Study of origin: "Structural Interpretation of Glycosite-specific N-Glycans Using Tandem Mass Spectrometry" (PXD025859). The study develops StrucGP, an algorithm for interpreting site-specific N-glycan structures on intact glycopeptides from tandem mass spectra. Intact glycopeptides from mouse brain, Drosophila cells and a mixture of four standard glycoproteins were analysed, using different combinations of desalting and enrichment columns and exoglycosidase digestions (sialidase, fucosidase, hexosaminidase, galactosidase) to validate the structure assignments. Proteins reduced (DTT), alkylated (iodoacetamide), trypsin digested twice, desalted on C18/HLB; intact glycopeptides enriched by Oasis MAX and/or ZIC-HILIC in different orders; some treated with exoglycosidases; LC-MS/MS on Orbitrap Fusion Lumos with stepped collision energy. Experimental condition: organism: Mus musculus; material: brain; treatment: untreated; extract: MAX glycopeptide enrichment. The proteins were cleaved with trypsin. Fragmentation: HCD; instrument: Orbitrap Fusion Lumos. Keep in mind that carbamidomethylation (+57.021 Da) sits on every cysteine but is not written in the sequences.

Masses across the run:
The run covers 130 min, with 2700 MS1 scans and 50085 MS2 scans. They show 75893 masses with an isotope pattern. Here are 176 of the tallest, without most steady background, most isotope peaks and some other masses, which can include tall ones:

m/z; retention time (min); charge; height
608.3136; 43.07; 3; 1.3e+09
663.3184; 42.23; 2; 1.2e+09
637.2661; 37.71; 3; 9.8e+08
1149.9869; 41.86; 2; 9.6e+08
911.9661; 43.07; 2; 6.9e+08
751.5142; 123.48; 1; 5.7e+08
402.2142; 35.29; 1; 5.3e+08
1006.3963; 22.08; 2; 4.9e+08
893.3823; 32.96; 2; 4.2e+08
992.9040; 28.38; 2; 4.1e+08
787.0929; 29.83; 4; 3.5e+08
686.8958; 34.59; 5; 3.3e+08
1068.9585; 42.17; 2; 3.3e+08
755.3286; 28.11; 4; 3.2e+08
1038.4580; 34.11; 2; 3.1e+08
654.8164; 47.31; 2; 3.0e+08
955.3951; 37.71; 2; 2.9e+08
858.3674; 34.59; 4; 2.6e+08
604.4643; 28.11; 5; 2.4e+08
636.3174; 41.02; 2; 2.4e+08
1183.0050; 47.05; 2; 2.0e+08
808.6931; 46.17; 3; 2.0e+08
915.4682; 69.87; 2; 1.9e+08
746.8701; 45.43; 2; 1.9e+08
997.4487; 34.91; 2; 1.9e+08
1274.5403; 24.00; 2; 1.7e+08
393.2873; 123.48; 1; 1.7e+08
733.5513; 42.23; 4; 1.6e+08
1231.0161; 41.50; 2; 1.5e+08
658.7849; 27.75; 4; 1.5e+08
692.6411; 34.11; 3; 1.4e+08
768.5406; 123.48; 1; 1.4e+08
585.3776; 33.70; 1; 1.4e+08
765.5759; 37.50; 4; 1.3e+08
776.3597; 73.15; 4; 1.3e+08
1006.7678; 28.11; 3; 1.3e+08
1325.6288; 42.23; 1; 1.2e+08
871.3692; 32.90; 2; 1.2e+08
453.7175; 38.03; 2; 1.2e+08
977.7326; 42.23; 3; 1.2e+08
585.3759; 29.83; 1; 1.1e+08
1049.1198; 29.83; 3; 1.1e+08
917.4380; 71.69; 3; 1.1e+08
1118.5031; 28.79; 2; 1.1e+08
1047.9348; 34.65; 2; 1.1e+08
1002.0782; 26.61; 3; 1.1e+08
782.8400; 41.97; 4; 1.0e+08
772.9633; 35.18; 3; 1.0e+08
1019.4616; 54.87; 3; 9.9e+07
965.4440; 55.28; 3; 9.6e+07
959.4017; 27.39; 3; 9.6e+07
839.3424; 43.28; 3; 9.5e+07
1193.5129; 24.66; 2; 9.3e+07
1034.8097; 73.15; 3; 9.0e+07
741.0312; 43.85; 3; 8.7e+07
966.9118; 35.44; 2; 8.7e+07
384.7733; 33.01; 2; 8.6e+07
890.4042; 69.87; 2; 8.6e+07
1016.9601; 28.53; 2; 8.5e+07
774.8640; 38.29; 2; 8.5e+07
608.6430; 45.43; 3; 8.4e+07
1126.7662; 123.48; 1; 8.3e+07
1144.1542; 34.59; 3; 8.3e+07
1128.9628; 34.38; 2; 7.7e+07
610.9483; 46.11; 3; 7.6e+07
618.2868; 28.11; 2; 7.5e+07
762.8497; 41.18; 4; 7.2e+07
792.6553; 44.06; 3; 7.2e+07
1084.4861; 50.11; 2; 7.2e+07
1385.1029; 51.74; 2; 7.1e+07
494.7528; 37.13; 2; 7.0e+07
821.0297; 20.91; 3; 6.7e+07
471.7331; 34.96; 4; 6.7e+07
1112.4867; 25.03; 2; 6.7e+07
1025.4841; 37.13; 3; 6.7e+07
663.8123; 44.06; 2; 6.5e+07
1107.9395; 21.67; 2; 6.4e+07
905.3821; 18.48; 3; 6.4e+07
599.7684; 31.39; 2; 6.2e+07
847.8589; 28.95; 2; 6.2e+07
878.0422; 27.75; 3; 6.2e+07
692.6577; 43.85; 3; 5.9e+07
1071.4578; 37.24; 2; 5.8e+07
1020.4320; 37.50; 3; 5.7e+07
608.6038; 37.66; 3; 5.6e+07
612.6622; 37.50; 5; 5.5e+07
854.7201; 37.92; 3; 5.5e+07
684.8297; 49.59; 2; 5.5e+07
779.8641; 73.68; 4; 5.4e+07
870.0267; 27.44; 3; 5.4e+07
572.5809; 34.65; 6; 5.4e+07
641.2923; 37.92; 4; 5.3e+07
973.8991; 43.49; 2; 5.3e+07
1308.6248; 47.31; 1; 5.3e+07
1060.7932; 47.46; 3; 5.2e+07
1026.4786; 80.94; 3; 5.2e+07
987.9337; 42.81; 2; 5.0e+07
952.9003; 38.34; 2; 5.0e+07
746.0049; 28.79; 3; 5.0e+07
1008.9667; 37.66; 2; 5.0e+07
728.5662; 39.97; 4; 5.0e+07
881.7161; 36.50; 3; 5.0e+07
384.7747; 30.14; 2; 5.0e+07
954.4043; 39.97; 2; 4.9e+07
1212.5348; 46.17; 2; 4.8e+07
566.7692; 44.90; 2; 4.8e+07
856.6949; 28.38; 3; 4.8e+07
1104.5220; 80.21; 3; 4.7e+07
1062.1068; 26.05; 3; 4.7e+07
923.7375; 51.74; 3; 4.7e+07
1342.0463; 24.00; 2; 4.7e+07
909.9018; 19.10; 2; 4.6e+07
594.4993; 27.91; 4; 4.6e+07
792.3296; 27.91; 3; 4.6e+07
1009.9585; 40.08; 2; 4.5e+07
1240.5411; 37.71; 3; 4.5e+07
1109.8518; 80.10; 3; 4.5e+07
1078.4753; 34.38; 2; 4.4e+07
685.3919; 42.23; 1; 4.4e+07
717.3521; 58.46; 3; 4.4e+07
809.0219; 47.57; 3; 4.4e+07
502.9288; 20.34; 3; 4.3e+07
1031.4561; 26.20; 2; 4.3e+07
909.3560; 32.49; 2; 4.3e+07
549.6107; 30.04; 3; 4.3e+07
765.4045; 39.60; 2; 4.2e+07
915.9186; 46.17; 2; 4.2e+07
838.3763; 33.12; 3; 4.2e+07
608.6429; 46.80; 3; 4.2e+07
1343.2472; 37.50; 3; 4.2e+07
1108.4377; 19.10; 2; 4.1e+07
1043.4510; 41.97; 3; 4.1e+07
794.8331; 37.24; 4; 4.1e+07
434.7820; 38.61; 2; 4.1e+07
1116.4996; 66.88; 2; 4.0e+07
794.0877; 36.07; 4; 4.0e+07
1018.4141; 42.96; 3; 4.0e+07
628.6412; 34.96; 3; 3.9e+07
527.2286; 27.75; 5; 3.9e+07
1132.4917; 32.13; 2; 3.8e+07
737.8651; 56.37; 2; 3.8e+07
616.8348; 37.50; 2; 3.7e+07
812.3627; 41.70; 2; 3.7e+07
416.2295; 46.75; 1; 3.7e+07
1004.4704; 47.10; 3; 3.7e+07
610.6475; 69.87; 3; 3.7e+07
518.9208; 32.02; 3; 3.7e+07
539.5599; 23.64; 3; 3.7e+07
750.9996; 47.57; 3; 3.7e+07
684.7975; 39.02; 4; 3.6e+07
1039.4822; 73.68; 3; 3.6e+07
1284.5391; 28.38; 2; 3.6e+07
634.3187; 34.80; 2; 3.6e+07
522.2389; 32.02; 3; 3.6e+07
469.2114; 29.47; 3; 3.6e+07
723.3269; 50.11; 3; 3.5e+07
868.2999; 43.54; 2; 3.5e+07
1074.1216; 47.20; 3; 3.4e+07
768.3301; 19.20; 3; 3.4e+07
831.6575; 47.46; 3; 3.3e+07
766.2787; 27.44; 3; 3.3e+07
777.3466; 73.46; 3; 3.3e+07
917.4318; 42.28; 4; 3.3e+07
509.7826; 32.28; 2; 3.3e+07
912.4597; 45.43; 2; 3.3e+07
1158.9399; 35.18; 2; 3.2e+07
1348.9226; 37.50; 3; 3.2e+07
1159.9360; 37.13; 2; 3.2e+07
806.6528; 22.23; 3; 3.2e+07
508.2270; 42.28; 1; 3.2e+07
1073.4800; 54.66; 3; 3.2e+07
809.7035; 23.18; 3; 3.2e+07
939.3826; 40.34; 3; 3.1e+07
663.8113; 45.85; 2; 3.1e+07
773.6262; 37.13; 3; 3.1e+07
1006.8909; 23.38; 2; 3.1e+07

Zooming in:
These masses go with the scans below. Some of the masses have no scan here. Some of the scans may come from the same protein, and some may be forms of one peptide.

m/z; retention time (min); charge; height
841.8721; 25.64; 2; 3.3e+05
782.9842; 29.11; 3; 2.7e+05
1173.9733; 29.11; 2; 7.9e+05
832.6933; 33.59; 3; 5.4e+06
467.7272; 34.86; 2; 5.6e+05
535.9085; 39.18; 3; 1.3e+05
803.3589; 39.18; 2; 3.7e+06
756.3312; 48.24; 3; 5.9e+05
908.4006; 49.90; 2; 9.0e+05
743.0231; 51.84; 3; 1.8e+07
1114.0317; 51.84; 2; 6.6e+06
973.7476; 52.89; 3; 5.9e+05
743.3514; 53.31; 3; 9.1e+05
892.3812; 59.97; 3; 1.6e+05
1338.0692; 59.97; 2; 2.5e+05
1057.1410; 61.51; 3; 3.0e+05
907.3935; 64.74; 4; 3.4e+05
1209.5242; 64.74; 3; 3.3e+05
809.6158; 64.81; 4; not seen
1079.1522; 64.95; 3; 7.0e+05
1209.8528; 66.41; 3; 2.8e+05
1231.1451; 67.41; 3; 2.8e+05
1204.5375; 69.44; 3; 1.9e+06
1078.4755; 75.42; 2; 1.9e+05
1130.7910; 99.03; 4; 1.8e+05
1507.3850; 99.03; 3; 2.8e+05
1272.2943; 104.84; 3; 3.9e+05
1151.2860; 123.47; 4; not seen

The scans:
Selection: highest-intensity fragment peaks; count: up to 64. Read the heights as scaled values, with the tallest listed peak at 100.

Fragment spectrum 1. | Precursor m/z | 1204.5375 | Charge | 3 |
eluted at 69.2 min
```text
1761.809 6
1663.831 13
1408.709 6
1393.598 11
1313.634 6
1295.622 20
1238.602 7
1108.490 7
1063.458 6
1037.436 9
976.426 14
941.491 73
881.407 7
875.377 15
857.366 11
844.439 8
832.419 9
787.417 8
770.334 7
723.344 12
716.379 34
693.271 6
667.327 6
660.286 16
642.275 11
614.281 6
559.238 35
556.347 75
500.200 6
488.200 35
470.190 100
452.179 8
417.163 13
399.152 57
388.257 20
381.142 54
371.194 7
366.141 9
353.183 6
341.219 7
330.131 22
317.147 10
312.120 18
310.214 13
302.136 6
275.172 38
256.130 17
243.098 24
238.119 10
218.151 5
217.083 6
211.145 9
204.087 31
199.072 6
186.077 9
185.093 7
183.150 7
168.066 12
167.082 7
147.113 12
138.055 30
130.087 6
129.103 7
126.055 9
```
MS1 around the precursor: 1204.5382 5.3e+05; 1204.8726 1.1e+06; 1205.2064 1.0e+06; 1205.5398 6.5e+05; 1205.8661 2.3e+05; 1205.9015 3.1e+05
ID: SPDTSAYCYETMEKITKTPQASTYSYETSDR picked at isotope +1
Estimated confidence: 0.55
Alternatives: none of these (confidence 0.45)
Annotation:
* 770.334 = y6
* 857.366 = y7
* 185.093 = b2
* 488.200 = b5
* 559.238 = b6
* 167.082 = b2-H2O
* 470.190 = b5-H2O

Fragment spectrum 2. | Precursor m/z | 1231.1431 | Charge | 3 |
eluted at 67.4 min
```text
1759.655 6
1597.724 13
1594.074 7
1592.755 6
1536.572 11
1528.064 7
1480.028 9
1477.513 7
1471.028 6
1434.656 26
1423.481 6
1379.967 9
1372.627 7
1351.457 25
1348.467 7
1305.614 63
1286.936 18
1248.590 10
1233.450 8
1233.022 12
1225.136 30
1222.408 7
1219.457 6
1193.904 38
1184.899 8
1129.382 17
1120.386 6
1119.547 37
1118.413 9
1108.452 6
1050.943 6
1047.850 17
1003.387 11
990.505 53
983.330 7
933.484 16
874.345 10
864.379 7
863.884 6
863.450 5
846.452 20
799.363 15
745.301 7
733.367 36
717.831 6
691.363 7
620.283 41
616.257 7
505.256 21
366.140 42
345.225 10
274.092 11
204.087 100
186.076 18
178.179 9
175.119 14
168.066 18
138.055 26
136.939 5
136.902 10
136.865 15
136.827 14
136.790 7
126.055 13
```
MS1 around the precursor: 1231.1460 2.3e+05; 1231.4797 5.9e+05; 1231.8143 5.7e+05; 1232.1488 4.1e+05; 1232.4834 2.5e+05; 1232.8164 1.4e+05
ID: GGKEEDEEEDDDEDEDEEYEGEEGSLLDCGLR
Estimated confidence: 0.99
Alternatives: none in contention
Annotation:
* 175.119 = y1
* 345.225 = y3
* 505.256 = y4
* 620.283 = y5
* 733.367 = y6
* 846.452 = y7
* 933.484 = y8
* 990.505 = y9
* 1119.547 = y10
* 1248.590 = y11
* 1305.614 = y12
* 1434.656 = y13
* 717.831 = y13++
* 1597.724 = y14
* 799.363 = y14++
* 863.884 = y15++
* 616.257 = b6
* 745.301 = b7
* 874.345 = b8
* 1003.387 = b9
* 1118.413 = b10
* 1233.450 = b11
* 1348.467 = b12
* 1477.513 = b13
* 983.330 = b17++
* 1047.850 = b18++
* 1129.382 = b19++
* 1193.904 = b20++
* 1222.408 = b21++
* 1286.936 = b22++
* 1351.457 = b23++
* 1379.967 = b24++
* 1423.481 = b25++
* 1480.028 = b26++
* 1536.572 = b27++
* 1594.074 = b28++
* 1120.386 = b19-H2O++
* 1184.899 = b20-H2O++
* 1471.028 = b26-H2O++
* 1528.064 = b27-NH3++
* 1225.136 = precursor-H2O+++
* 864.379 = y15++ isotope

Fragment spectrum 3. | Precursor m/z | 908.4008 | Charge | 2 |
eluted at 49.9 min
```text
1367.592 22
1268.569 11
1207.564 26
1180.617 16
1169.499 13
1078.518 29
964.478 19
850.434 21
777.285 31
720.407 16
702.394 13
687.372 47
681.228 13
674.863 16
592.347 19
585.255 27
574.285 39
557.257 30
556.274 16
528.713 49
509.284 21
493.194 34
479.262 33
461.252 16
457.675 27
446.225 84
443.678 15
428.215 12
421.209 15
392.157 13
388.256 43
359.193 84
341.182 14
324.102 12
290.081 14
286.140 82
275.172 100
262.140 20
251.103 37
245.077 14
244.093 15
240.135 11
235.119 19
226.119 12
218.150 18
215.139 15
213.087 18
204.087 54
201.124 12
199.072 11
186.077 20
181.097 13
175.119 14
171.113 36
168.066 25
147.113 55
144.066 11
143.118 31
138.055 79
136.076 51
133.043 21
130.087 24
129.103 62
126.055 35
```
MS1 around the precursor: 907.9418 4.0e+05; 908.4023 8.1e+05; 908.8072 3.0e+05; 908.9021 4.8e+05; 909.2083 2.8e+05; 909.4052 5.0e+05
ID: VADYCENNYIQSPDK
Estimated confidence: 0.99
Alternatives: none in contention
Annotation:
* 147.113 = y1
* 262.140 = y2
* 359.193 = y3
* 446.225 = y4
* 574.285 = y5
* 687.372 = y6
* 850.434 = y7
* 964.478 = y8
* 1078.518 = y9
* 1207.564 = y10
* 1367.592 = y11
* 171.113 = b2
* 286.140 = b3
* 129.103 = y1-H2O
* 130.087 = y1-NH3
* 341.182 = y3-H2O
* 428.215 = y4-H2O
* 556.274 = y5-H2O
* 557.257 = y5-NH3
* 143.118 = a2
* 213.087 = internal PD
* 244.093 = internal EN
* 290.081 = internal CE
* 324.102 = internal YC
* 392.157 = internal NNY
* 133.043 = imm(C(cam))
* 136.076 = imm(Y)

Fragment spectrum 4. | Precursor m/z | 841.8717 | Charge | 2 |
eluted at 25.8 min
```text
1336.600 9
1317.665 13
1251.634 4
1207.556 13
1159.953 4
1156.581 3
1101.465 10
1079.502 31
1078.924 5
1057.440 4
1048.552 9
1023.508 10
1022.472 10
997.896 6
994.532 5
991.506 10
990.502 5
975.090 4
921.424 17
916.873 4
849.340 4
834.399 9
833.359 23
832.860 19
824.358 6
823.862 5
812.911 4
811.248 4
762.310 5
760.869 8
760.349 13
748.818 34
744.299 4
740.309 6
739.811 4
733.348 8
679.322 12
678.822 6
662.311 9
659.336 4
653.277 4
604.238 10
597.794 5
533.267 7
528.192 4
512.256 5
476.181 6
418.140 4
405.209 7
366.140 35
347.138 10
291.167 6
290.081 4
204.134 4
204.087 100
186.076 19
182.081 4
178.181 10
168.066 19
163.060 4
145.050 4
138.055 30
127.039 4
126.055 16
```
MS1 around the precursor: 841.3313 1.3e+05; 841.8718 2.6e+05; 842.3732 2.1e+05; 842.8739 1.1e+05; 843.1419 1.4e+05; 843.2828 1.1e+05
ID: SVCEQGTSTAEQNSGK
Estimated confidence: 0.99
Alternatives: none in contention
Annotation:
* 204.134 = y2
* 291.167 = y3
* 405.209 = y4
* 533.267 = y5
* 662.311 = y6
* 733.348 = y7
* 834.399 = y8
* 921.424 = y9
* 1022.472 = y10
* 1079.502 = y11
* 1207.556 = y12
* 1336.600 = y13
* 748.818 = y14++
* 347.138 = b3
* 476.181 = b4
* 604.238 = b5
* 762.310 = b7
* 849.340 = b8
* 739.811 = y14-H2O++
* 740.309 = y14-NH3++
* 744.299 = b7-H2O
* 832.860 = precursor-H2O++
* 833.359 = precursor-NH3++
* 418.140 = internal CEQ

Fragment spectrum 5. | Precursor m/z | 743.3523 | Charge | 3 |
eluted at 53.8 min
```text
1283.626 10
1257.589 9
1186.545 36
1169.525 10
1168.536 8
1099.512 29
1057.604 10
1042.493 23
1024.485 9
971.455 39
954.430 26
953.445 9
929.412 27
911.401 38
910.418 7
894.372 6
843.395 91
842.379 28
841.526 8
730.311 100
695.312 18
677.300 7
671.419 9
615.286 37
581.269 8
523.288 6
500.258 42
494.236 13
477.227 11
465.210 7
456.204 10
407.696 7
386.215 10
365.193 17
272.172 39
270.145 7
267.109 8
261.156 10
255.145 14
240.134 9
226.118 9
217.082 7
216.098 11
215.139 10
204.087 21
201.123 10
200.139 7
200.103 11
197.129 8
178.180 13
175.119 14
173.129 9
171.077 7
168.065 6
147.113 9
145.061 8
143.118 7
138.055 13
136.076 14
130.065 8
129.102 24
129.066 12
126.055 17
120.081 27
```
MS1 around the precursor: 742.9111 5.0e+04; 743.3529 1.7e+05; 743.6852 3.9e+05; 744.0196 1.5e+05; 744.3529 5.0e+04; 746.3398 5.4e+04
ID: NLHQ[Deamidated]SNFSLSGAQIDDNNPR
Estimated confidence: 0.90
Alternatives: N[Deamidated]LHQSNFSLSGAQIDDNNPR (confidence 0.05)
Annotation under the best match:
* 175.119 = y1
* 272.172 = y2
* 386.215 = y3
* 500.258 = y4
* 615.286 = y5
* 730.311 = y6
* 843.395 = y7
* 971.455 = y8
* 1099.512 = y10
* 365.193 = b3
* 494.236 = b4
* 581.269 = b5
* 695.312 = b6
* 842.379 = b7
* 929.412 = b8
* 465.210 = b8++
* 1042.493 = b9
* 1186.545 = b11
* 1257.589 = b12
* 255.145 = y2-NH3
* 953.445 = y8-H2O
* 954.430 = y8-NH3
* 477.227 = y8-H2O++
* 677.300 = b6-H2O
* 911.401 = b8-H2O
* 456.204 = b8-H2O++
* 1024.485 = b9-H2O
* 1168.536 = b11-H2O
* 1169.525 = b11-NH3
* 200.139 = a2
* 129.066 = internal GA
* 145.061 = internal SG
* 173.129 = internal SL-CO
* 200.103 = internal AQ
* 201.123 = internal SL
* 216.098 = internal SGA
* 217.082 = internal Q[Deamidated]S
* 267.109 = internal HQ[Deamidated]
* 120.081 = imm(F)

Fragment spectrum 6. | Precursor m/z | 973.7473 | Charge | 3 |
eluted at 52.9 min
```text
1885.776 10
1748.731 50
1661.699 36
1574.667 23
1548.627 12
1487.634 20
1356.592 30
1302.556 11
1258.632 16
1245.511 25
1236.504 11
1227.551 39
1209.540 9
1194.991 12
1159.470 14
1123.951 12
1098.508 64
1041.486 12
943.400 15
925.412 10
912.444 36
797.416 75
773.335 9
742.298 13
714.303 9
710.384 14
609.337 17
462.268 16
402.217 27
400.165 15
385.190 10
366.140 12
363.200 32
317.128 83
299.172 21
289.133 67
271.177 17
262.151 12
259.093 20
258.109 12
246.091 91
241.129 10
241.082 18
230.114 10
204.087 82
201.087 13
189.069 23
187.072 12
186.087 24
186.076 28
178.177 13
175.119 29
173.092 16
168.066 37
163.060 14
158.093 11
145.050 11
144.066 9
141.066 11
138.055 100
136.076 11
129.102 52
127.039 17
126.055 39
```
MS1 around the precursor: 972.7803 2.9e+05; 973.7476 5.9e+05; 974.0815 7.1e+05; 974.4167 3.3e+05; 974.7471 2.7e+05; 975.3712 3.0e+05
ID: MGGAITAASCNHSSSMEEGEDSTFVTSR
Estimated confidence: 0.99
Alternatives: none in contention
Annotation:
* 175.119 = y1
* 262.151 = y2
* 363.200 = y3
* 462.268 = y4
* 609.337 = y5
* 710.384 = y6
* 797.416 = y7
* 912.444 = y8
* 1041.486 = y9
* 1098.508 = y10
* 1227.551 = y11
* 1356.592 = y12
* 1487.634 = y13
* 1574.667 = y14
* 1661.699 = y15
* 1748.731 = y16
* 1885.776 = y17
* 943.400 = y17++
* 1123.951 = y20++
* 1159.470 = y21++
* 1194.991 = y22++
* 1245.511 = y23++
* 189.069 = b2
* 246.091 = b3
* 317.128 = b4
* 158.093 = y1-NH3
* 1209.540 = y11-H2O
* 1236.504 = y23-H2O++
* 289.133 = a4
* 173.092 = internal TA
* 186.087 = internal GGA
* 187.072 = internal EG
* 230.114 = internal AAS
* 241.082 = internal EE-H2O
* 259.093 = internal EE
* 299.172 = internal GGAI

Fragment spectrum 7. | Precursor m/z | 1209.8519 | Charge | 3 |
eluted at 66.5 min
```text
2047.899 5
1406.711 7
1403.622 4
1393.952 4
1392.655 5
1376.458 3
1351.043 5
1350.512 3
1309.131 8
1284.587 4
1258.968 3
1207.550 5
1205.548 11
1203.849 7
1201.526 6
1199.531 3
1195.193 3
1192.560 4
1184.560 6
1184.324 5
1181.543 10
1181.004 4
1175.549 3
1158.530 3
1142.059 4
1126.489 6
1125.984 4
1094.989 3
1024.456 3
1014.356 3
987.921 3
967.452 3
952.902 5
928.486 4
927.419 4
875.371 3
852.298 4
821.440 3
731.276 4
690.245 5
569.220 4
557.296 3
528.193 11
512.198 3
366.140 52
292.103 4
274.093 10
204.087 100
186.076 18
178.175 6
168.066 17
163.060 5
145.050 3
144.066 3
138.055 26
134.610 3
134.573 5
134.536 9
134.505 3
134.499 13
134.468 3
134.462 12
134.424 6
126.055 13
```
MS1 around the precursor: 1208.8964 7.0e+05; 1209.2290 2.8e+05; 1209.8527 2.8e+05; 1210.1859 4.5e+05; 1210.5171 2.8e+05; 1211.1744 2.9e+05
ID: RLLDDISN[Deamidated]GYDDTEDGGHTLGDCSYSYETTEK
Estimated confidence: 0.50
Alternatives: none of these (confidence 0.50)
Annotation:
* 952.902 = y17++
* 1350.512 = y24++
* 928.486 = b8
* 987.921 = b18++
* 1094.989 = b20++
* 1181.004 = b22++
* 1203.849 = precursor-H2O+++

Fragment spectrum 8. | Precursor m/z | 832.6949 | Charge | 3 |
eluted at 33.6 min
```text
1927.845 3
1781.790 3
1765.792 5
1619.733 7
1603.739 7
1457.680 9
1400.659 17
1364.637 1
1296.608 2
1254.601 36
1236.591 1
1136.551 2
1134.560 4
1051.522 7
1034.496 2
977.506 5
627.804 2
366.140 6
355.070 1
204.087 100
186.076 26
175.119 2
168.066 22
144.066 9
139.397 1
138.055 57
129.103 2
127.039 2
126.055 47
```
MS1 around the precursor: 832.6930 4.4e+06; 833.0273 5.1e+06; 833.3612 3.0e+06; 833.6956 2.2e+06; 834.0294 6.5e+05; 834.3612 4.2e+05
ID: no reliable match

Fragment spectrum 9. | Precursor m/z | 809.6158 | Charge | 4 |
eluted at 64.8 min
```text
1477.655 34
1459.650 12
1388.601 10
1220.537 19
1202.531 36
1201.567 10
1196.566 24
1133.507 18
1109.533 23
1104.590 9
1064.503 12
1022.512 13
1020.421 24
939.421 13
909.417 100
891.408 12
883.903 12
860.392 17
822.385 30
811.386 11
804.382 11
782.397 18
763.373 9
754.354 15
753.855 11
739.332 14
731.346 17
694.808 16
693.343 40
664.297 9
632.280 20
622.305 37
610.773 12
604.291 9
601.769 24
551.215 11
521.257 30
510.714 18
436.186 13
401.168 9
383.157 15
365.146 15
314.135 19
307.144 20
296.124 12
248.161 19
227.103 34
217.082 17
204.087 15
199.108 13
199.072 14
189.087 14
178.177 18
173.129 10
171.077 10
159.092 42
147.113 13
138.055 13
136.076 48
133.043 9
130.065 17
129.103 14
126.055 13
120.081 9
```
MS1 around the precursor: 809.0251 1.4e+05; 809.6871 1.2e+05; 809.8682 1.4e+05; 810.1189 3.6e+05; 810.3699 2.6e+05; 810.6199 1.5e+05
ID: QHEHVVECISWAPESSYSSISEATGSETK
Estimated confidence: 0.90
Alternatives: none in contention
Annotation:
* 147.113 = y1
* 248.161 = y2
* 521.257 = y5
* 622.305 = y6
* 693.343 = y7
* 822.385 = y8
* 909.417 = y9
* 1109.533 = y11
* 1196.566 = y12
* 129.103 = y1-H2O
* 604.291 = y6-H2O
* 804.382 = y8-H2O
* 891.408 = y9-H2O
* 307.144 = b5-H2O++
* 1202.531 = b10-NH3
* 601.769 = b10-NH3++
* 1388.601 = b11-NH3
* 694.808 = b11-NH3++
* 1459.650 = b12-NH3
* 189.087 = internal ES-CO
* 199.072 = internal ES-H2O
* 199.108 = internal PE-CO
* 217.082 = internal ES
* 227.103 = internal PE
* 296.124 = internal PES-H2O
* 314.135 = internal PES
* 401.168 = internal PESS
* 133.043 = imm(C(cam))
* 136.076 = imm(Y)
* 159.092 = imm(W)

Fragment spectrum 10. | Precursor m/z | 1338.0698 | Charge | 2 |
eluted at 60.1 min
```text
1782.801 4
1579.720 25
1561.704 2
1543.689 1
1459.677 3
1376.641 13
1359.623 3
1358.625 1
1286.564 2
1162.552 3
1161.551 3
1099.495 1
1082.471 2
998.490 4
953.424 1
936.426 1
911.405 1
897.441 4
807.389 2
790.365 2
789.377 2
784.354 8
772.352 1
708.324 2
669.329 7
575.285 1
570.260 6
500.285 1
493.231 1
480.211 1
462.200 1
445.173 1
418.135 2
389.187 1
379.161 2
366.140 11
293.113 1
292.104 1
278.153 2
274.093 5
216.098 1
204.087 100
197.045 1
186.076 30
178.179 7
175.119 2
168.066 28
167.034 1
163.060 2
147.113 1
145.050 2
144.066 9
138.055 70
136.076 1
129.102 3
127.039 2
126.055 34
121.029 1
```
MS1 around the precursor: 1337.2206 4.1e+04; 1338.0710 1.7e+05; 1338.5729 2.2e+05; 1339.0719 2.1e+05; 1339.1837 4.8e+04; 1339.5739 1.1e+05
ID: TNYTIDVYEMK plus an N-glycan near 1298 Da; its composition is open
Estimated confidence: 0.90
Alternatives: none in contention
Annotation:
* 147.113 = y1
* 278.153 = y2
* 570.260 = y4
* 669.329 = y5
* 784.354 = y6
* 897.441 = y7
* 998.490 = y8
* 1161.551 = y9
* 216.098 = b2
* 379.161 = b3
* 480.211 = b4
* 708.324 = b6
* 807.389 = b7
* 1099.495 = b9
* 129.102 = y1-H2O
* 389.187 = y3-H2O
* 462.200 = b4-H2O
* 575.285 = b5-H2O
* 789.377 = b7-H2O
* 790.365 = b7-NH3
* 953.424 = b8-NH3
* 1082.471 = b9-NH3
* 138.055 = ox HexNAc fragment
* 144.066 = ox HexNAc fragment
* 168.066 = ox HexNAc-2H2O
* 186.076 = ox HexNAc-H2O
* 204.087 = ox HexNAc
* 366.140 = ox HexHexNAc
* 1376.641 = Y0
* 1579.720 = Y1
* 1782.801 = Y2
* 293.113 = internal YE
* 493.231 = internal YTID
* 136.076 = imm(Y)
* 1162.552 = y9 isotope

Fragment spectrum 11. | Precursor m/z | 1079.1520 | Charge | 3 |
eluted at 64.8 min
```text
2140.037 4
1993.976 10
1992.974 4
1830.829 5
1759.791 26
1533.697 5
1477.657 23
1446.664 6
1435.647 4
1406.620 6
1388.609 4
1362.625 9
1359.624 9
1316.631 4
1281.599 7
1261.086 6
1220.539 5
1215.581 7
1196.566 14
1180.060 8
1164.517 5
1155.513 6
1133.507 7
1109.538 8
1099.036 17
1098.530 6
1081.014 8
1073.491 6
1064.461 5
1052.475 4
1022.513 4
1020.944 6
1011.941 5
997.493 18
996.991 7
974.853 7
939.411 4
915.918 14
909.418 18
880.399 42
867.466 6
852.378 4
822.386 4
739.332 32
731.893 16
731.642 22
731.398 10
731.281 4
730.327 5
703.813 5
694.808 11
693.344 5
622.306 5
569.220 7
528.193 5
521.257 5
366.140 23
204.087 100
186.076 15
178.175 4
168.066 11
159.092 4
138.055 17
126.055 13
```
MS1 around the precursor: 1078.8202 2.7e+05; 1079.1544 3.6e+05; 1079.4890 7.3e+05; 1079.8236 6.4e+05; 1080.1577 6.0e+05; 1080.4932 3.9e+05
The same neutral mass as scan 9, in a different charge state and at about the same time. Recurring here: scan 9's y5, y6, y7, y8, y9, y11 and y12.
ID: QHEHVVECISWAPESSYSSISEATGSETK
Estimated confidence: 0.90
Alternatives: none in contention
Annotation:
* 521.257 = y5
* 622.306 = y6
* 693.344 = y7
* 822.386 = y8
* 909.418 = y9
* 1109.538 = y11
* 1196.566 = y12
* 1359.624 = y13
* 1446.664 = y14
* 1533.697 = y15
* 1759.791 = y17
* 880.399 = y17++
* 1830.829 = y18
* 915.918 = y18++
* 1052.475 = y20++
* 1388.609 = b11-NH3
* 694.808 = b11-NH3++
* 730.327 = b12-NH3++
* 1011.941 = b17-NH3++
* 1155.513 = b20-NH3++
* 1073.491 = precursor-NH3+++
* 159.092 = imm(W)

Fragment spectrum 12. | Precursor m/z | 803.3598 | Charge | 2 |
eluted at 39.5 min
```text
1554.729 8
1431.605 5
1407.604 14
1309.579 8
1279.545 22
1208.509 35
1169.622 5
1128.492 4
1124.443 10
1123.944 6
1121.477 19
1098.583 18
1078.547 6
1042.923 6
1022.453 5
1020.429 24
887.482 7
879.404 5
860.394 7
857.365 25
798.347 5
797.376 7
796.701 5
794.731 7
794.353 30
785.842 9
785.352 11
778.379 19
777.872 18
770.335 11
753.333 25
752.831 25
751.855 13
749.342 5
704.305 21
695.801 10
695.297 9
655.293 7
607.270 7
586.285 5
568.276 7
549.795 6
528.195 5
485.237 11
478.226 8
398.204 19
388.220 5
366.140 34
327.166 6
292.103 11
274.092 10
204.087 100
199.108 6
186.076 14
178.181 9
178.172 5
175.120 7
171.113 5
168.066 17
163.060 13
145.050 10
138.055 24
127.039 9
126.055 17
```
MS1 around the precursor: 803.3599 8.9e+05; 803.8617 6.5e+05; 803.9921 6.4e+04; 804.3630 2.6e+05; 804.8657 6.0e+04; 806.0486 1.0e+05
ID: TPQASTYSYETSDR
Estimated confidence: 0.99
Alternatives: none in contention
Annotation:
* 175.120 = y1
* 478.226 = y4
* 607.270 = y5
* 770.335 = y6
* 857.365 = y7
* 1020.429 = y8
* 1121.477 = y9
* 1208.509 = y10
* 1279.545 = y11
* 1407.604 = y12
* 704.305 = y12++
* 752.831 = y13++
* 199.108 = b2
* 327.166 = b3
* 398.204 = b4
* 485.237 = b5
* 586.285 = b6
* 749.342 = b7
* 1128.492 = b10
* 1431.605 = b13
* 695.297 = y12-H2O++
* 568.276 = b6-H2O
* 171.113 = a2
* 794.353 = precursor-H2O++
* 695.801 = y12-H2O++ isotope
* 753.333 = y13++ isotope

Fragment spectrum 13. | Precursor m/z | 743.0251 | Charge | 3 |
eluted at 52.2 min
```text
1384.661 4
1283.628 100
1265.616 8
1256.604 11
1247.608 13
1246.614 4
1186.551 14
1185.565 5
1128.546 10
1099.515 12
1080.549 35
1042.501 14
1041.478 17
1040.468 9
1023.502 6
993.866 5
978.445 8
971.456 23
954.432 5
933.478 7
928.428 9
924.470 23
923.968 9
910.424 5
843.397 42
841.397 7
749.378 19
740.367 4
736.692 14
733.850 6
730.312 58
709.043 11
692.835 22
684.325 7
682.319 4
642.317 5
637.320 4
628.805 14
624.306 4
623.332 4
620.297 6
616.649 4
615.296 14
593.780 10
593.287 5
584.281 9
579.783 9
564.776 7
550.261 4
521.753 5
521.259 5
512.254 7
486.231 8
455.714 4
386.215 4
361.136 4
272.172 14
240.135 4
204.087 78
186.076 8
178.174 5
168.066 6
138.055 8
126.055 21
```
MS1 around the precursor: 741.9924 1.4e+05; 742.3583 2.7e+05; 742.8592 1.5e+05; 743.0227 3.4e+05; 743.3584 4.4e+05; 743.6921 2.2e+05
Compared with scan 5, this peptide measures about 0.98 Da lighter. The peaks in common include that scan's y2, y3, y6, y7, y8 and y10. Moved by the same mass: scan 5's b7 to 841.397, b8 to 928.428, b11 to 1185.565, b12 to 1256.604.
ID: NLHQSNFSLSGAQIDDNNPR
Estimated confidence: 0.99
Alternatives: none in contention
Annotation:
* 272.172 = y2
* 386.215 = y3
* 730.312 = y6
* 843.397 = y7
* 971.456 = y8
* 486.231 = y8++
* 1042.501 = y9
* 521.753 = y9++
* 1099.515 = y10
* 550.261 = y10++
* 1186.551 = y11
* 593.780 = y11++
* 841.397 = b7
* 928.428 = b8
* 521.259 = b9++
* 1128.546 = b10
* 564.776 = b10++
* 1185.565 = b11
* 593.287 = b11++
* 1256.604 = b12
* 628.805 = b12++
* 1384.661 = b13
* 692.835 = b13++
* 749.378 = b14++
* 978.445 = b18++
* 954.432 = y8-NH3
* 910.424 = b8-H2O
* 455.714 = b8-H2O++
* 1023.502 = b9-H2O
* 512.254 = b9-H2O++
* 584.281 = b11-H2O++
* 620.297 = b12-NH3++
* 684.325 = b13-NH3++
* 740.367 = b14-H2O++

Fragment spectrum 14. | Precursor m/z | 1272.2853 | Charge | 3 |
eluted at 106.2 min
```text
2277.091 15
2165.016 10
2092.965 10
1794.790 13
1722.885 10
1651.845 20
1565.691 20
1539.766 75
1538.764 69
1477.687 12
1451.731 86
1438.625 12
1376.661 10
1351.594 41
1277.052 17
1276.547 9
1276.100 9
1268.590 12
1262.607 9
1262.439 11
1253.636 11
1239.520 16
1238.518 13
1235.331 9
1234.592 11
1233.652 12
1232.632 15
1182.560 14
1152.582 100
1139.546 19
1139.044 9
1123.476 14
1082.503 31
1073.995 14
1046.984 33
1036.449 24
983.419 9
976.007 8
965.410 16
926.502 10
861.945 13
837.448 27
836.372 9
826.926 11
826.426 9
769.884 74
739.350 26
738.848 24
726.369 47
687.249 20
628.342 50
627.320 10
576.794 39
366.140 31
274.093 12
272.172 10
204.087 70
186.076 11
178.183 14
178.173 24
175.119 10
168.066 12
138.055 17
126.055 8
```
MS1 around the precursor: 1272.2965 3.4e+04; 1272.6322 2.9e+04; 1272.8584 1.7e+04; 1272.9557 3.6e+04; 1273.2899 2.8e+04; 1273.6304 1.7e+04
ID: TLYEEAEEASDISQQVANLAISPTTPGPSWPGDALR picked at isotope +1
Estimated confidence: 0.90
Alternatives: none in contention
Annotation:
* 175.119 = y1
* 628.342 = y6
* 1152.582 = y11
* 576.794 = y11++
* 1253.636 = y12
* 627.320 = y12++
* 1451.731 = y14
* 726.369 = y14++
* 1538.764 = y15
* 769.884 = y15++
* 1651.845 = y16
* 826.426 = y16++
* 1722.885 = y17
* 861.945 = y17++
* 836.372 = b7
* 965.410 = b8
* 1036.449 = b9
* 1123.476 = b10
* 1238.518 = b11
* 1351.594 = b12
* 1438.625 = b13
* 826.926 = y16++ isotope
* 1239.520 = b11 isotope
* 1539.766 = y15 isotope

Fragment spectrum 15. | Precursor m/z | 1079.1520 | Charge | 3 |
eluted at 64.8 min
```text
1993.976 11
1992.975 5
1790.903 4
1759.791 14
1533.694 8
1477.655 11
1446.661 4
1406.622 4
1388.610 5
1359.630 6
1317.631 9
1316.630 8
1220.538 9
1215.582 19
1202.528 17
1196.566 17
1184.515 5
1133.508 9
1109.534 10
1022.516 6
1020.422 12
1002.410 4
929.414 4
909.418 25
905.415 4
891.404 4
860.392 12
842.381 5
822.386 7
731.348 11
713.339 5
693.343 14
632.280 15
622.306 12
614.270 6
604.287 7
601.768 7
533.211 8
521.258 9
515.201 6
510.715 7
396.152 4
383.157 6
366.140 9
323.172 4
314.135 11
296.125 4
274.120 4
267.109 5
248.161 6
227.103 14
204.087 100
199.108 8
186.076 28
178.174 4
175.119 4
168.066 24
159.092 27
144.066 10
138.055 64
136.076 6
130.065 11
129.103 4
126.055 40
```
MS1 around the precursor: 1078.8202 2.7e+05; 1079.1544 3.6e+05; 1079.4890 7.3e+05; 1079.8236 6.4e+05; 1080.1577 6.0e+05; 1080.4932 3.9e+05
Same precursor as scan 11 and at about the same time. Shared peaks include scan 11's y8, y9, y11, y12, y13, y14, y15 and y17.
ID: QHEHVVECISWAPESSYSSISEATGSETK
Estimated confidence: 0.90
Alternatives: none in contention
Annotation:
* 248.161 = y2
* 521.258 = y5
* 622.306 = y6
* 693.343 = y7
* 822.386 = y8
* 909.418 = y9
* 1109.534 = y11
* 1196.566 = y12
* 1359.630 = y13
* 1446.661 = y14
* 1533.694 = y15
* 1759.791 = y17
* 129.103 = y1-H2O
* 891.404 = y9-H2O
* 515.201 = b4-NH3
* 614.270 = b5-NH3
* 713.339 = b6-NH3
* 842.381 = b7-NH3
* 1002.410 = b8-NH3
* 1202.528 = b10-NH3
* 601.768 = b10-NH3++
* 1388.610 = b11-NH3
* 296.125 = internal PES-H2O
* 314.135 = internal PES
* 136.076 = imm(Y)
* 159.092 = imm(W)

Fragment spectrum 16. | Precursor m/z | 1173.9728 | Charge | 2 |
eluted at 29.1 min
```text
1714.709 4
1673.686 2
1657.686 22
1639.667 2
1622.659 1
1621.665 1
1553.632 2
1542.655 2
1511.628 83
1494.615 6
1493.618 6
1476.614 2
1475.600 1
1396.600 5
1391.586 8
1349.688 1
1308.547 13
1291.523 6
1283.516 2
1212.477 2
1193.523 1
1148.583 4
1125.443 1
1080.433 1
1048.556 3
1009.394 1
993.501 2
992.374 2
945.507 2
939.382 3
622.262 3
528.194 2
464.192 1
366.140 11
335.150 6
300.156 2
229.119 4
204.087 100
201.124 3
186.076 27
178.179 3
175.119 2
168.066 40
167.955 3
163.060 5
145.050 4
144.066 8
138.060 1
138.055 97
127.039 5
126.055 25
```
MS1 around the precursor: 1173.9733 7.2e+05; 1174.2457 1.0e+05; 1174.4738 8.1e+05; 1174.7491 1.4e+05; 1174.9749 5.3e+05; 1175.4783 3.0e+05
ID: DLASGEN[Glycan:HexNAc2Hex3Fuc1]GTECR
Estimated confidence: 0.90
Alternatives: none in contention
Annotation:
* 175.119 = y1
* 335.150 = y2
* 464.192 = y3
* 622.262 = y5
* 1009.394 = y9
* 1080.433 = y10
* 1193.523 = y11
* 229.119 = b2
* 300.156 = b3
* 992.374 = y9-NH3
* 201.124 = a2
* 138.055 = ox HexNAc fragment
* 144.066 = ox HexNAc fragment
* 168.066 = ox HexNAc-2H2O
* 186.076 = ox HexNAc-H2O
* 204.087 = ox HexNAc
* 366.140 = ox HexHexNAc
* 528.194 = ox Hex2HexNAc
* 1308.547 = Y0
* 1511.628 = Y1
* 1657.686 = Y1+Fuc
* 1714.709 = Y2

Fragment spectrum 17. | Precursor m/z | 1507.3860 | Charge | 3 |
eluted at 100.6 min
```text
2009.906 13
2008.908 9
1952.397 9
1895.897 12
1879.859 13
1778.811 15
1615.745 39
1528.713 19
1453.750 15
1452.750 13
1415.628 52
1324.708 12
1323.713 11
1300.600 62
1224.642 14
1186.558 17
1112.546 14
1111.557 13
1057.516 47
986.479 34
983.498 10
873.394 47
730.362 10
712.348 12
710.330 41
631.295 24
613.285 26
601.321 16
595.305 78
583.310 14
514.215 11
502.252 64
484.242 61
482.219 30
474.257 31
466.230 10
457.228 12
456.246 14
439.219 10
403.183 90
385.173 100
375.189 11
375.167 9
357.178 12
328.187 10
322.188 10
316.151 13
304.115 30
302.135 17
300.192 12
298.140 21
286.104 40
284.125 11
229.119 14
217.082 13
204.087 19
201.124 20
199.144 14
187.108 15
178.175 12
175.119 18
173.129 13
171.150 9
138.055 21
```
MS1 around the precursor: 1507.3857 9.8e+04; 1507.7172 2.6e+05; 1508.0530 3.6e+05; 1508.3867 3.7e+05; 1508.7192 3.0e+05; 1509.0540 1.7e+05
ID: VSDTVVEPYNATLSVHQLVENTDETYSIDNEALYDICFR
Estimated confidence: 0.99
Alternatives: none in contention
Annotation:
* 175.119 = y1
* 322.188 = y2
* 482.219 = y3
* 595.305 = y4
* 710.330 = y5
* 873.394 = y6
* 986.479 = y7
* 1057.516 = y8
* 1186.558 = y9
* 1300.600 = y10
* 1415.628 = y11
* 1528.713 = y12
* 1615.745 = y13
* 1778.811 = y14
* 1879.859 = y15
* 2008.908 = y16
* 1895.897 = y32++
* 187.108 = b2
* 302.135 = b3
* 403.183 = b4
* 502.252 = b5
* 601.321 = b6
* 730.362 = b7
* 284.125 = b3-H2O
* 385.173 = b4-H2O
* 484.242 = b5-H2O
* 583.310 = b6-H2O
* 712.348 = b7-H2O
* 375.189 = a4
* 474.257 = a5
* 171.150 = internal VV-CO
* 173.129 = internal TV-CO
* 199.144 = internal VV
* 201.124 = internal TV
* 217.082 = internal DT
* 229.119 = internal VE
* 286.104 = internal SDT-H2O
* 298.140 = internal DTV-H2O
* 300.192 = internal TVV
* 304.115 = internal SDT
* 316.151 = internal DTV
* 328.187 = internal VVE
* 375.167 = internal PYN
* 456.246 = internal LVEN
* 2009.906 = y16 isotope

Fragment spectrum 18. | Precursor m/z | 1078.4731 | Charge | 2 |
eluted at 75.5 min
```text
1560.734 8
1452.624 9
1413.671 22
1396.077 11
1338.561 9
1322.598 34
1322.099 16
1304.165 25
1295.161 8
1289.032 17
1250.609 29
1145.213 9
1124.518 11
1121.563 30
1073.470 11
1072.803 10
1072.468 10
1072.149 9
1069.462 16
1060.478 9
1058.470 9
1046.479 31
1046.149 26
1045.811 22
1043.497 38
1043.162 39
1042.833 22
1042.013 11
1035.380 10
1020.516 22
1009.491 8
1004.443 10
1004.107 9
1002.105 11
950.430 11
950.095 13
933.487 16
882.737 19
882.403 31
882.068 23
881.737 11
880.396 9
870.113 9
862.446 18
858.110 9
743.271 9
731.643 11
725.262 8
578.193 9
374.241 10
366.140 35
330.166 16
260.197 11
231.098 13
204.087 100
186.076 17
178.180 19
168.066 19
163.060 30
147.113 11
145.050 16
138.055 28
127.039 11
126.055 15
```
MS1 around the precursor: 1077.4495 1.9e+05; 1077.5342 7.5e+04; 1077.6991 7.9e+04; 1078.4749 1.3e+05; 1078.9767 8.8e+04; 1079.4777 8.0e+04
ID: EYGMDFYETSACTNLNIK
Estimated confidence: 0.99
Alternatives: none in contention
Annotation:
* 147.113 = y1
* 260.197 = y2
* 374.241 = y3
* 862.446 = y7
* 933.487 = y8
* 1020.516 = y9
* 1121.563 = y10
* 1250.609 = y11
* 1413.671 = y12
* 1560.734 = y13
* 743.271 = b6
* 1035.380 = b8
* 578.193 = b5-H2O
* 725.262 = b6-H2O
* 1069.462 = precursor-H2O++

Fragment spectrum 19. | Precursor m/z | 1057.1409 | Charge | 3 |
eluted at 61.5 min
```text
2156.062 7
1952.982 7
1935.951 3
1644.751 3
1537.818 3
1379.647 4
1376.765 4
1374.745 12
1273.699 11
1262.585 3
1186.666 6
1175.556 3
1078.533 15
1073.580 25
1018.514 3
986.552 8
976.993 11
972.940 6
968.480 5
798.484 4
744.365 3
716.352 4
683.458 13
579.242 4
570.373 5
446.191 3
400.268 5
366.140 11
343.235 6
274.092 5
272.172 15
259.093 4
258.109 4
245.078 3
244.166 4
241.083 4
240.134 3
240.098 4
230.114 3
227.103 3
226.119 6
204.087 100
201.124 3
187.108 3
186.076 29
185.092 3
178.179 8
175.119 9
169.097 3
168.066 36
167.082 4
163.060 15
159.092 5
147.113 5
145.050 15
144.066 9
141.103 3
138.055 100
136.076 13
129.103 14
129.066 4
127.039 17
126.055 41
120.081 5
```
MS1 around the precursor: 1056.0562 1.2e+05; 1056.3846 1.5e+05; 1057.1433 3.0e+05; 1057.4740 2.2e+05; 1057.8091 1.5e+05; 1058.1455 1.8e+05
ID: VSDNYTSISGMDLGLKPR, glycosylated (about 1216 Da of glycan, composition uncertain)
Estimated confidence: 0.90
Alternatives: none in contention
Annotation:
* 175.119 = y1
* 272.172 = y2
* 400.268 = y3
* 570.373 = y5
* 683.458 = y6
* 798.484 = y7
* 986.552 = y9
* 1073.580 = y10
* 1186.666 = y11
* 1273.699 = y12
* 1374.745 = y13
* 1537.818 = y14
* 187.108 = b2
* 579.242 = b5
* 169.097 = b2-H2O
* 138.055 = ox HexNAc fragment
* 144.066 = ox HexNAc fragment
* 168.066 = ox HexNAc-2H2O
* 186.076 = ox HexNAc-H2O
* 204.087 = ox HexNAc
* 366.140 = ox HexHexNAc
* 976.993 = Y0++
* 1078.533 = Y1++
* 1952.982 = Y0
* 2156.062 = Y1
* 201.124 = internal SI
* 136.076 = imm(Y)

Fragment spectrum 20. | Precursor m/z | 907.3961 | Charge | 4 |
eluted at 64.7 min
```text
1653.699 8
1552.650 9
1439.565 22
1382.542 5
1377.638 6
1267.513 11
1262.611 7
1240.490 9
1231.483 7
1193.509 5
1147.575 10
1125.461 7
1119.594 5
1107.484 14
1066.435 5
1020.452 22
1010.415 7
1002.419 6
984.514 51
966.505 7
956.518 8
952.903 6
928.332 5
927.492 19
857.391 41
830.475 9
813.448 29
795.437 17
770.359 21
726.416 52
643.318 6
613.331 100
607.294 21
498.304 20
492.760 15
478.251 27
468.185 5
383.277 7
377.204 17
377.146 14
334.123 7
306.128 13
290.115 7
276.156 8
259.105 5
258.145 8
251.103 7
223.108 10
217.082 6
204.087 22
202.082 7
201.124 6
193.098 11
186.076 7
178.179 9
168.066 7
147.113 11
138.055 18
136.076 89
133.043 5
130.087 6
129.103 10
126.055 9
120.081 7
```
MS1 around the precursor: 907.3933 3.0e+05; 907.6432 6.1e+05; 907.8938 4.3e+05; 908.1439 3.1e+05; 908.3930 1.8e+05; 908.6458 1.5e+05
ID: RLLDDISNGYDDTEDGGHTLGDCSYSYETTEK
Estimated confidence: 0.99
Alternatives: none in contention
Annotation:
* 147.113 = y1
* 276.156 = y2
* 377.204 = y3
* 478.251 = y4
* 607.294 = y5
* 770.359 = y6
* 857.391 = y7
* 1020.452 = y8
* 1107.484 = y9
* 1267.513 = y10
* 1382.542 = y11
* 1439.565 = y12
* 1552.650 = y13
* 1653.699 = y14
* 952.903 = y17++
* 1010.415 = y18++
* 1125.461 = y20++
* 1240.490 = y22++
* 383.277 = b3
* 498.304 = b4
* 613.331 = b5
* 726.416 = b6
* 813.448 = b7
* 927.492 = b8
* 984.514 = b9
* 492.760 = b9++
* 1147.575 = b10
* 1262.611 = b11
* 1377.638 = b12
* 129.103 = y1-H2O
* 130.087 = y1-NH3
* 258.145 = y2-H2O
* 1066.435 = y19-NH3++
* 1231.483 = y22-H2O++
* 795.437 = b7-H2O
* 966.505 = b9-H2O
* 956.518 = a9
* 201.124 = internal IS
* 202.082 = internal SN
* 217.082 = internal DT
* 223.108 = internal SY-CO
* 251.103 = internal SY
* 259.105 = internal SNG
* 133.043 = imm(C(cam))
* 136.076 = imm(Y)

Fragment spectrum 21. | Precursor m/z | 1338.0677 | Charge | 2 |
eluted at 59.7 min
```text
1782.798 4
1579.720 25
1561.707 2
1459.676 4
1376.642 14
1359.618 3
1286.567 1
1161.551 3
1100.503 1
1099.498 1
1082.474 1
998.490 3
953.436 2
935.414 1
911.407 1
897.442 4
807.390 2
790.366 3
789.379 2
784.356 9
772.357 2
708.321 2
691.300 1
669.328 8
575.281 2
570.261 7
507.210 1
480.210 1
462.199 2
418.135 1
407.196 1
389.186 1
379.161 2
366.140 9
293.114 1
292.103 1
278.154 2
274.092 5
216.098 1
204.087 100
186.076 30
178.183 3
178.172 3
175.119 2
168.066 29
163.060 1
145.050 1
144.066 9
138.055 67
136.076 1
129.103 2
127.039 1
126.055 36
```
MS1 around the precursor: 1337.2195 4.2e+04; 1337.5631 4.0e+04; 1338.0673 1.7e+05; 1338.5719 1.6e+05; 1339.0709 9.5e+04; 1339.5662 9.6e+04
ID: TNYTIDVYEMK plus an N-glycan near 1298 Da; its composition is open
Estimated confidence: 0.90
Alternatives: none in contention
Annotation:
* 278.154 = y2
* 407.196 = y3
* 570.261 = y4
* 669.328 = y5
* 784.356 = y6
* 897.442 = y7
* 998.490 = y8
* 1161.551 = y9
* 216.098 = b2
* 379.161 = b3
* 480.210 = b4
* 708.321 = b6
* 807.390 = b7
* 1099.498 = b9
* 129.103 = y1-H2O
* 389.186 = y3-H2O
* 462.199 = b4-H2O
* 575.281 = b5-H2O
* 691.300 = b6-NH3
* 789.379 = b7-H2O
* 790.366 = b7-NH3
* 953.436 = b8-NH3
* 1082.474 = b9-NH3
* 138.055 = ox HexNAc fragment
* 144.066 = ox HexNAc fragment
* 168.066 = ox HexNAc-2H2O
* 186.076 = ox HexNAc-H2O
* 204.087 = ox HexNAc
* 366.140 = ox HexHexNAc
* 1376.642 = Y0
* 1579.720 = Y1
* 1782.798 = Y2
* 293.114 = internal YE
* 507.210 = internal DVYE
* 136.076 = imm(Y)
* 1100.503 = b9 isotope

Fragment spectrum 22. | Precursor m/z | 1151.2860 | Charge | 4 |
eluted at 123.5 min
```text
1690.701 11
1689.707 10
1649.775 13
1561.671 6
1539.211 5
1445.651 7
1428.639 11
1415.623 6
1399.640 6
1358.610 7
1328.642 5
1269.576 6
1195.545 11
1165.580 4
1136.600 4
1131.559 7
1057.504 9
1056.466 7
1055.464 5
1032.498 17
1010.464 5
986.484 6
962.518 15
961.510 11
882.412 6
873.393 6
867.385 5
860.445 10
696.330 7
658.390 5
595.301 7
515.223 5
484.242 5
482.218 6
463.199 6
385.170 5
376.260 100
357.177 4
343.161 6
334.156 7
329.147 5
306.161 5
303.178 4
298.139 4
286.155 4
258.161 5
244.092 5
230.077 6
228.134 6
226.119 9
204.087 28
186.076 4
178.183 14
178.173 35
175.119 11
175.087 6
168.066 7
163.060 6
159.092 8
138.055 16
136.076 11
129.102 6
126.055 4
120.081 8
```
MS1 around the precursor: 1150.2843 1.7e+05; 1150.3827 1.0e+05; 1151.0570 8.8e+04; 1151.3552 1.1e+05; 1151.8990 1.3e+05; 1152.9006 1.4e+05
ID: VSDTVVEPYNATLSVHQLVENTDETY[Phospho]SIDNEALYDICFR picked at isotope +2
Estimated confidence: 0.15
Alternatives: VSDTVVEPY[Phospho]NATLSVHQLVENTDETYSIDNEALYDICFR picked at isotope +2 (confidence 0.15); VSDT[Phospho]VVEPYNATLSVHQLVENTDETYSIDNEALYDICFR picked at isotope +2 (confidence 0.05); VSDTVVEPYNATLS[Phospho]VHQLVENTDETYSIDNEALYDICFR picked at isotope +2 (confidence 0.05); none of these (confidence 0.60)
Annotation under the best match:
* 175.119 = y1
* 482.218 = y3
* 595.301 = y4
* 873.393 = y6
* 986.484 = y7
* 1057.504 = y8
* 1415.623 = y11
* 385.170 = b4-H2O
* 484.242 = b5-H2O
* 120.081 = imm(F)
* 136.076 = imm(Y)

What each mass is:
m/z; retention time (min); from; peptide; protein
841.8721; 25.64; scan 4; SVCEQGTSTAEQNSGK; Tp53bp1
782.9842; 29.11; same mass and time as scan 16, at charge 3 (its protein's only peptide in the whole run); DLASGEN[Glycan:HexNAc2Hex3Fuc1]GTECR; Cspg5 (rests on one peptide)
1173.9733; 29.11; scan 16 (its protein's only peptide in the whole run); DLASGEN[Glycan:HexNAc2Hex3Fuc1]GTECR; Cspg5 (rests on one peptide)
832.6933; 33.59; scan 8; unknown; -
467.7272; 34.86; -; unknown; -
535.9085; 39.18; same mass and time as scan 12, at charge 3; TPQASTYSYETSDR; Map1b
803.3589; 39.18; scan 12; TPQASTYSYETSDR; Map1b
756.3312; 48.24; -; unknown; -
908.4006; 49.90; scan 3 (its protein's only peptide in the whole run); VADYCENNYIQSPDK; Abi2 (rests on one peptide)
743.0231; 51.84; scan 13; NLHQSNFSLSGAQIDDNNPR; Crmp1
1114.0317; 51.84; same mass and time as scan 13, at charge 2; NLHQSNFSLSGAQIDDNNPR; Crmp1
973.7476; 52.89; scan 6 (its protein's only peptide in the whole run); MGGAITAASCNHSSSMEEGEDSTFVTSR; Luzp1 (rests on one peptide)
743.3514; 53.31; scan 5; NLHQ[Deamidated]SNFSLSGAQIDDNNPR (site uncertain); Crmp1
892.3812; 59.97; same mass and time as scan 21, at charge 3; TNYTIDVYEMK carrying about 1298 Da of N-glycan of unsettled composition; Gria3
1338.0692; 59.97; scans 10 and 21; TNYTIDVYEMK, glycosylated (about 1298 Da of glycan, composition uncertain); Gria3
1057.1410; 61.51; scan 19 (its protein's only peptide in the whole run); VSDNYTSISGMDLGLKPR carrying about 1216 Da of N-glycan of unsettled composition; Disp2 (rests on one peptide)
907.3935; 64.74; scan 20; RLLDDISNGYDDTEDGGHTLGDCSYSYETTEK; Map1b
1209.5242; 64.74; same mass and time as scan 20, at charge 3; RLLDDISNGYDDTEDGGHTLGDCSYSYETTEK; Map1b
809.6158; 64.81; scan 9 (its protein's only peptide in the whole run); QHEHVVECISWAPESSYSSISEATGSETK; LIS1 (rests on one peptide)
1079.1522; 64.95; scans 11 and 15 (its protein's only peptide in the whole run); QHEHVVECISWAPESSYSSISEATGSETK; LIS1 (rests on one peptide)
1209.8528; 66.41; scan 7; RLLDDISN[Deamidated]GYDDTEDGGHTLGDCSYSYETTEK (uncertain); Map1b, if the peptide is right
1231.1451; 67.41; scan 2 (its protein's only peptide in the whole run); GGKEEDEEEDDDEDEDEEYEGEEGSLLDCGLR; Ano8 (rests on one peptide)
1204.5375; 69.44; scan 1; SPDTSAYCYETMEKITKTPQASTYSYETSDR picked at isotope +1 (uncertain); Map1b, if the peptide is right
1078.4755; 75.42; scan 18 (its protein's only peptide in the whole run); EYGMDFYETSACTNLNIK; Rab15 (rests on one peptide)
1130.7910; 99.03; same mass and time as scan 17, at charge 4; VSDTVVEPYNATLSVHQLVENTDETYSIDNEALYDICFR; Tubb2a
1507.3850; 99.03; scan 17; VSDTVVEPYNATLSVHQLVENTDETYSIDNEALYDICFR; Tubb2a
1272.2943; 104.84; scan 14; TLYEEAEEASDISQQVANLAISPTTPGPSWPGDALR picked at isotope +1; Ncdn
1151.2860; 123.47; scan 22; VSDTVVEPYNATLSVHQLVENTDETY[Phospho]SIDNEALYDICFR picked at isotope +2 (only a guess); Tubb2a, if the peptide is right

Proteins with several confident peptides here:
- Scans 12 and 20: 2 peptides of Microtubule-associated protein 1B (Map1b, P14873). These scans cover residues 1978-2009 and 2047-2060 of its 2464 residues. Scans 1 and 7 may belong here too.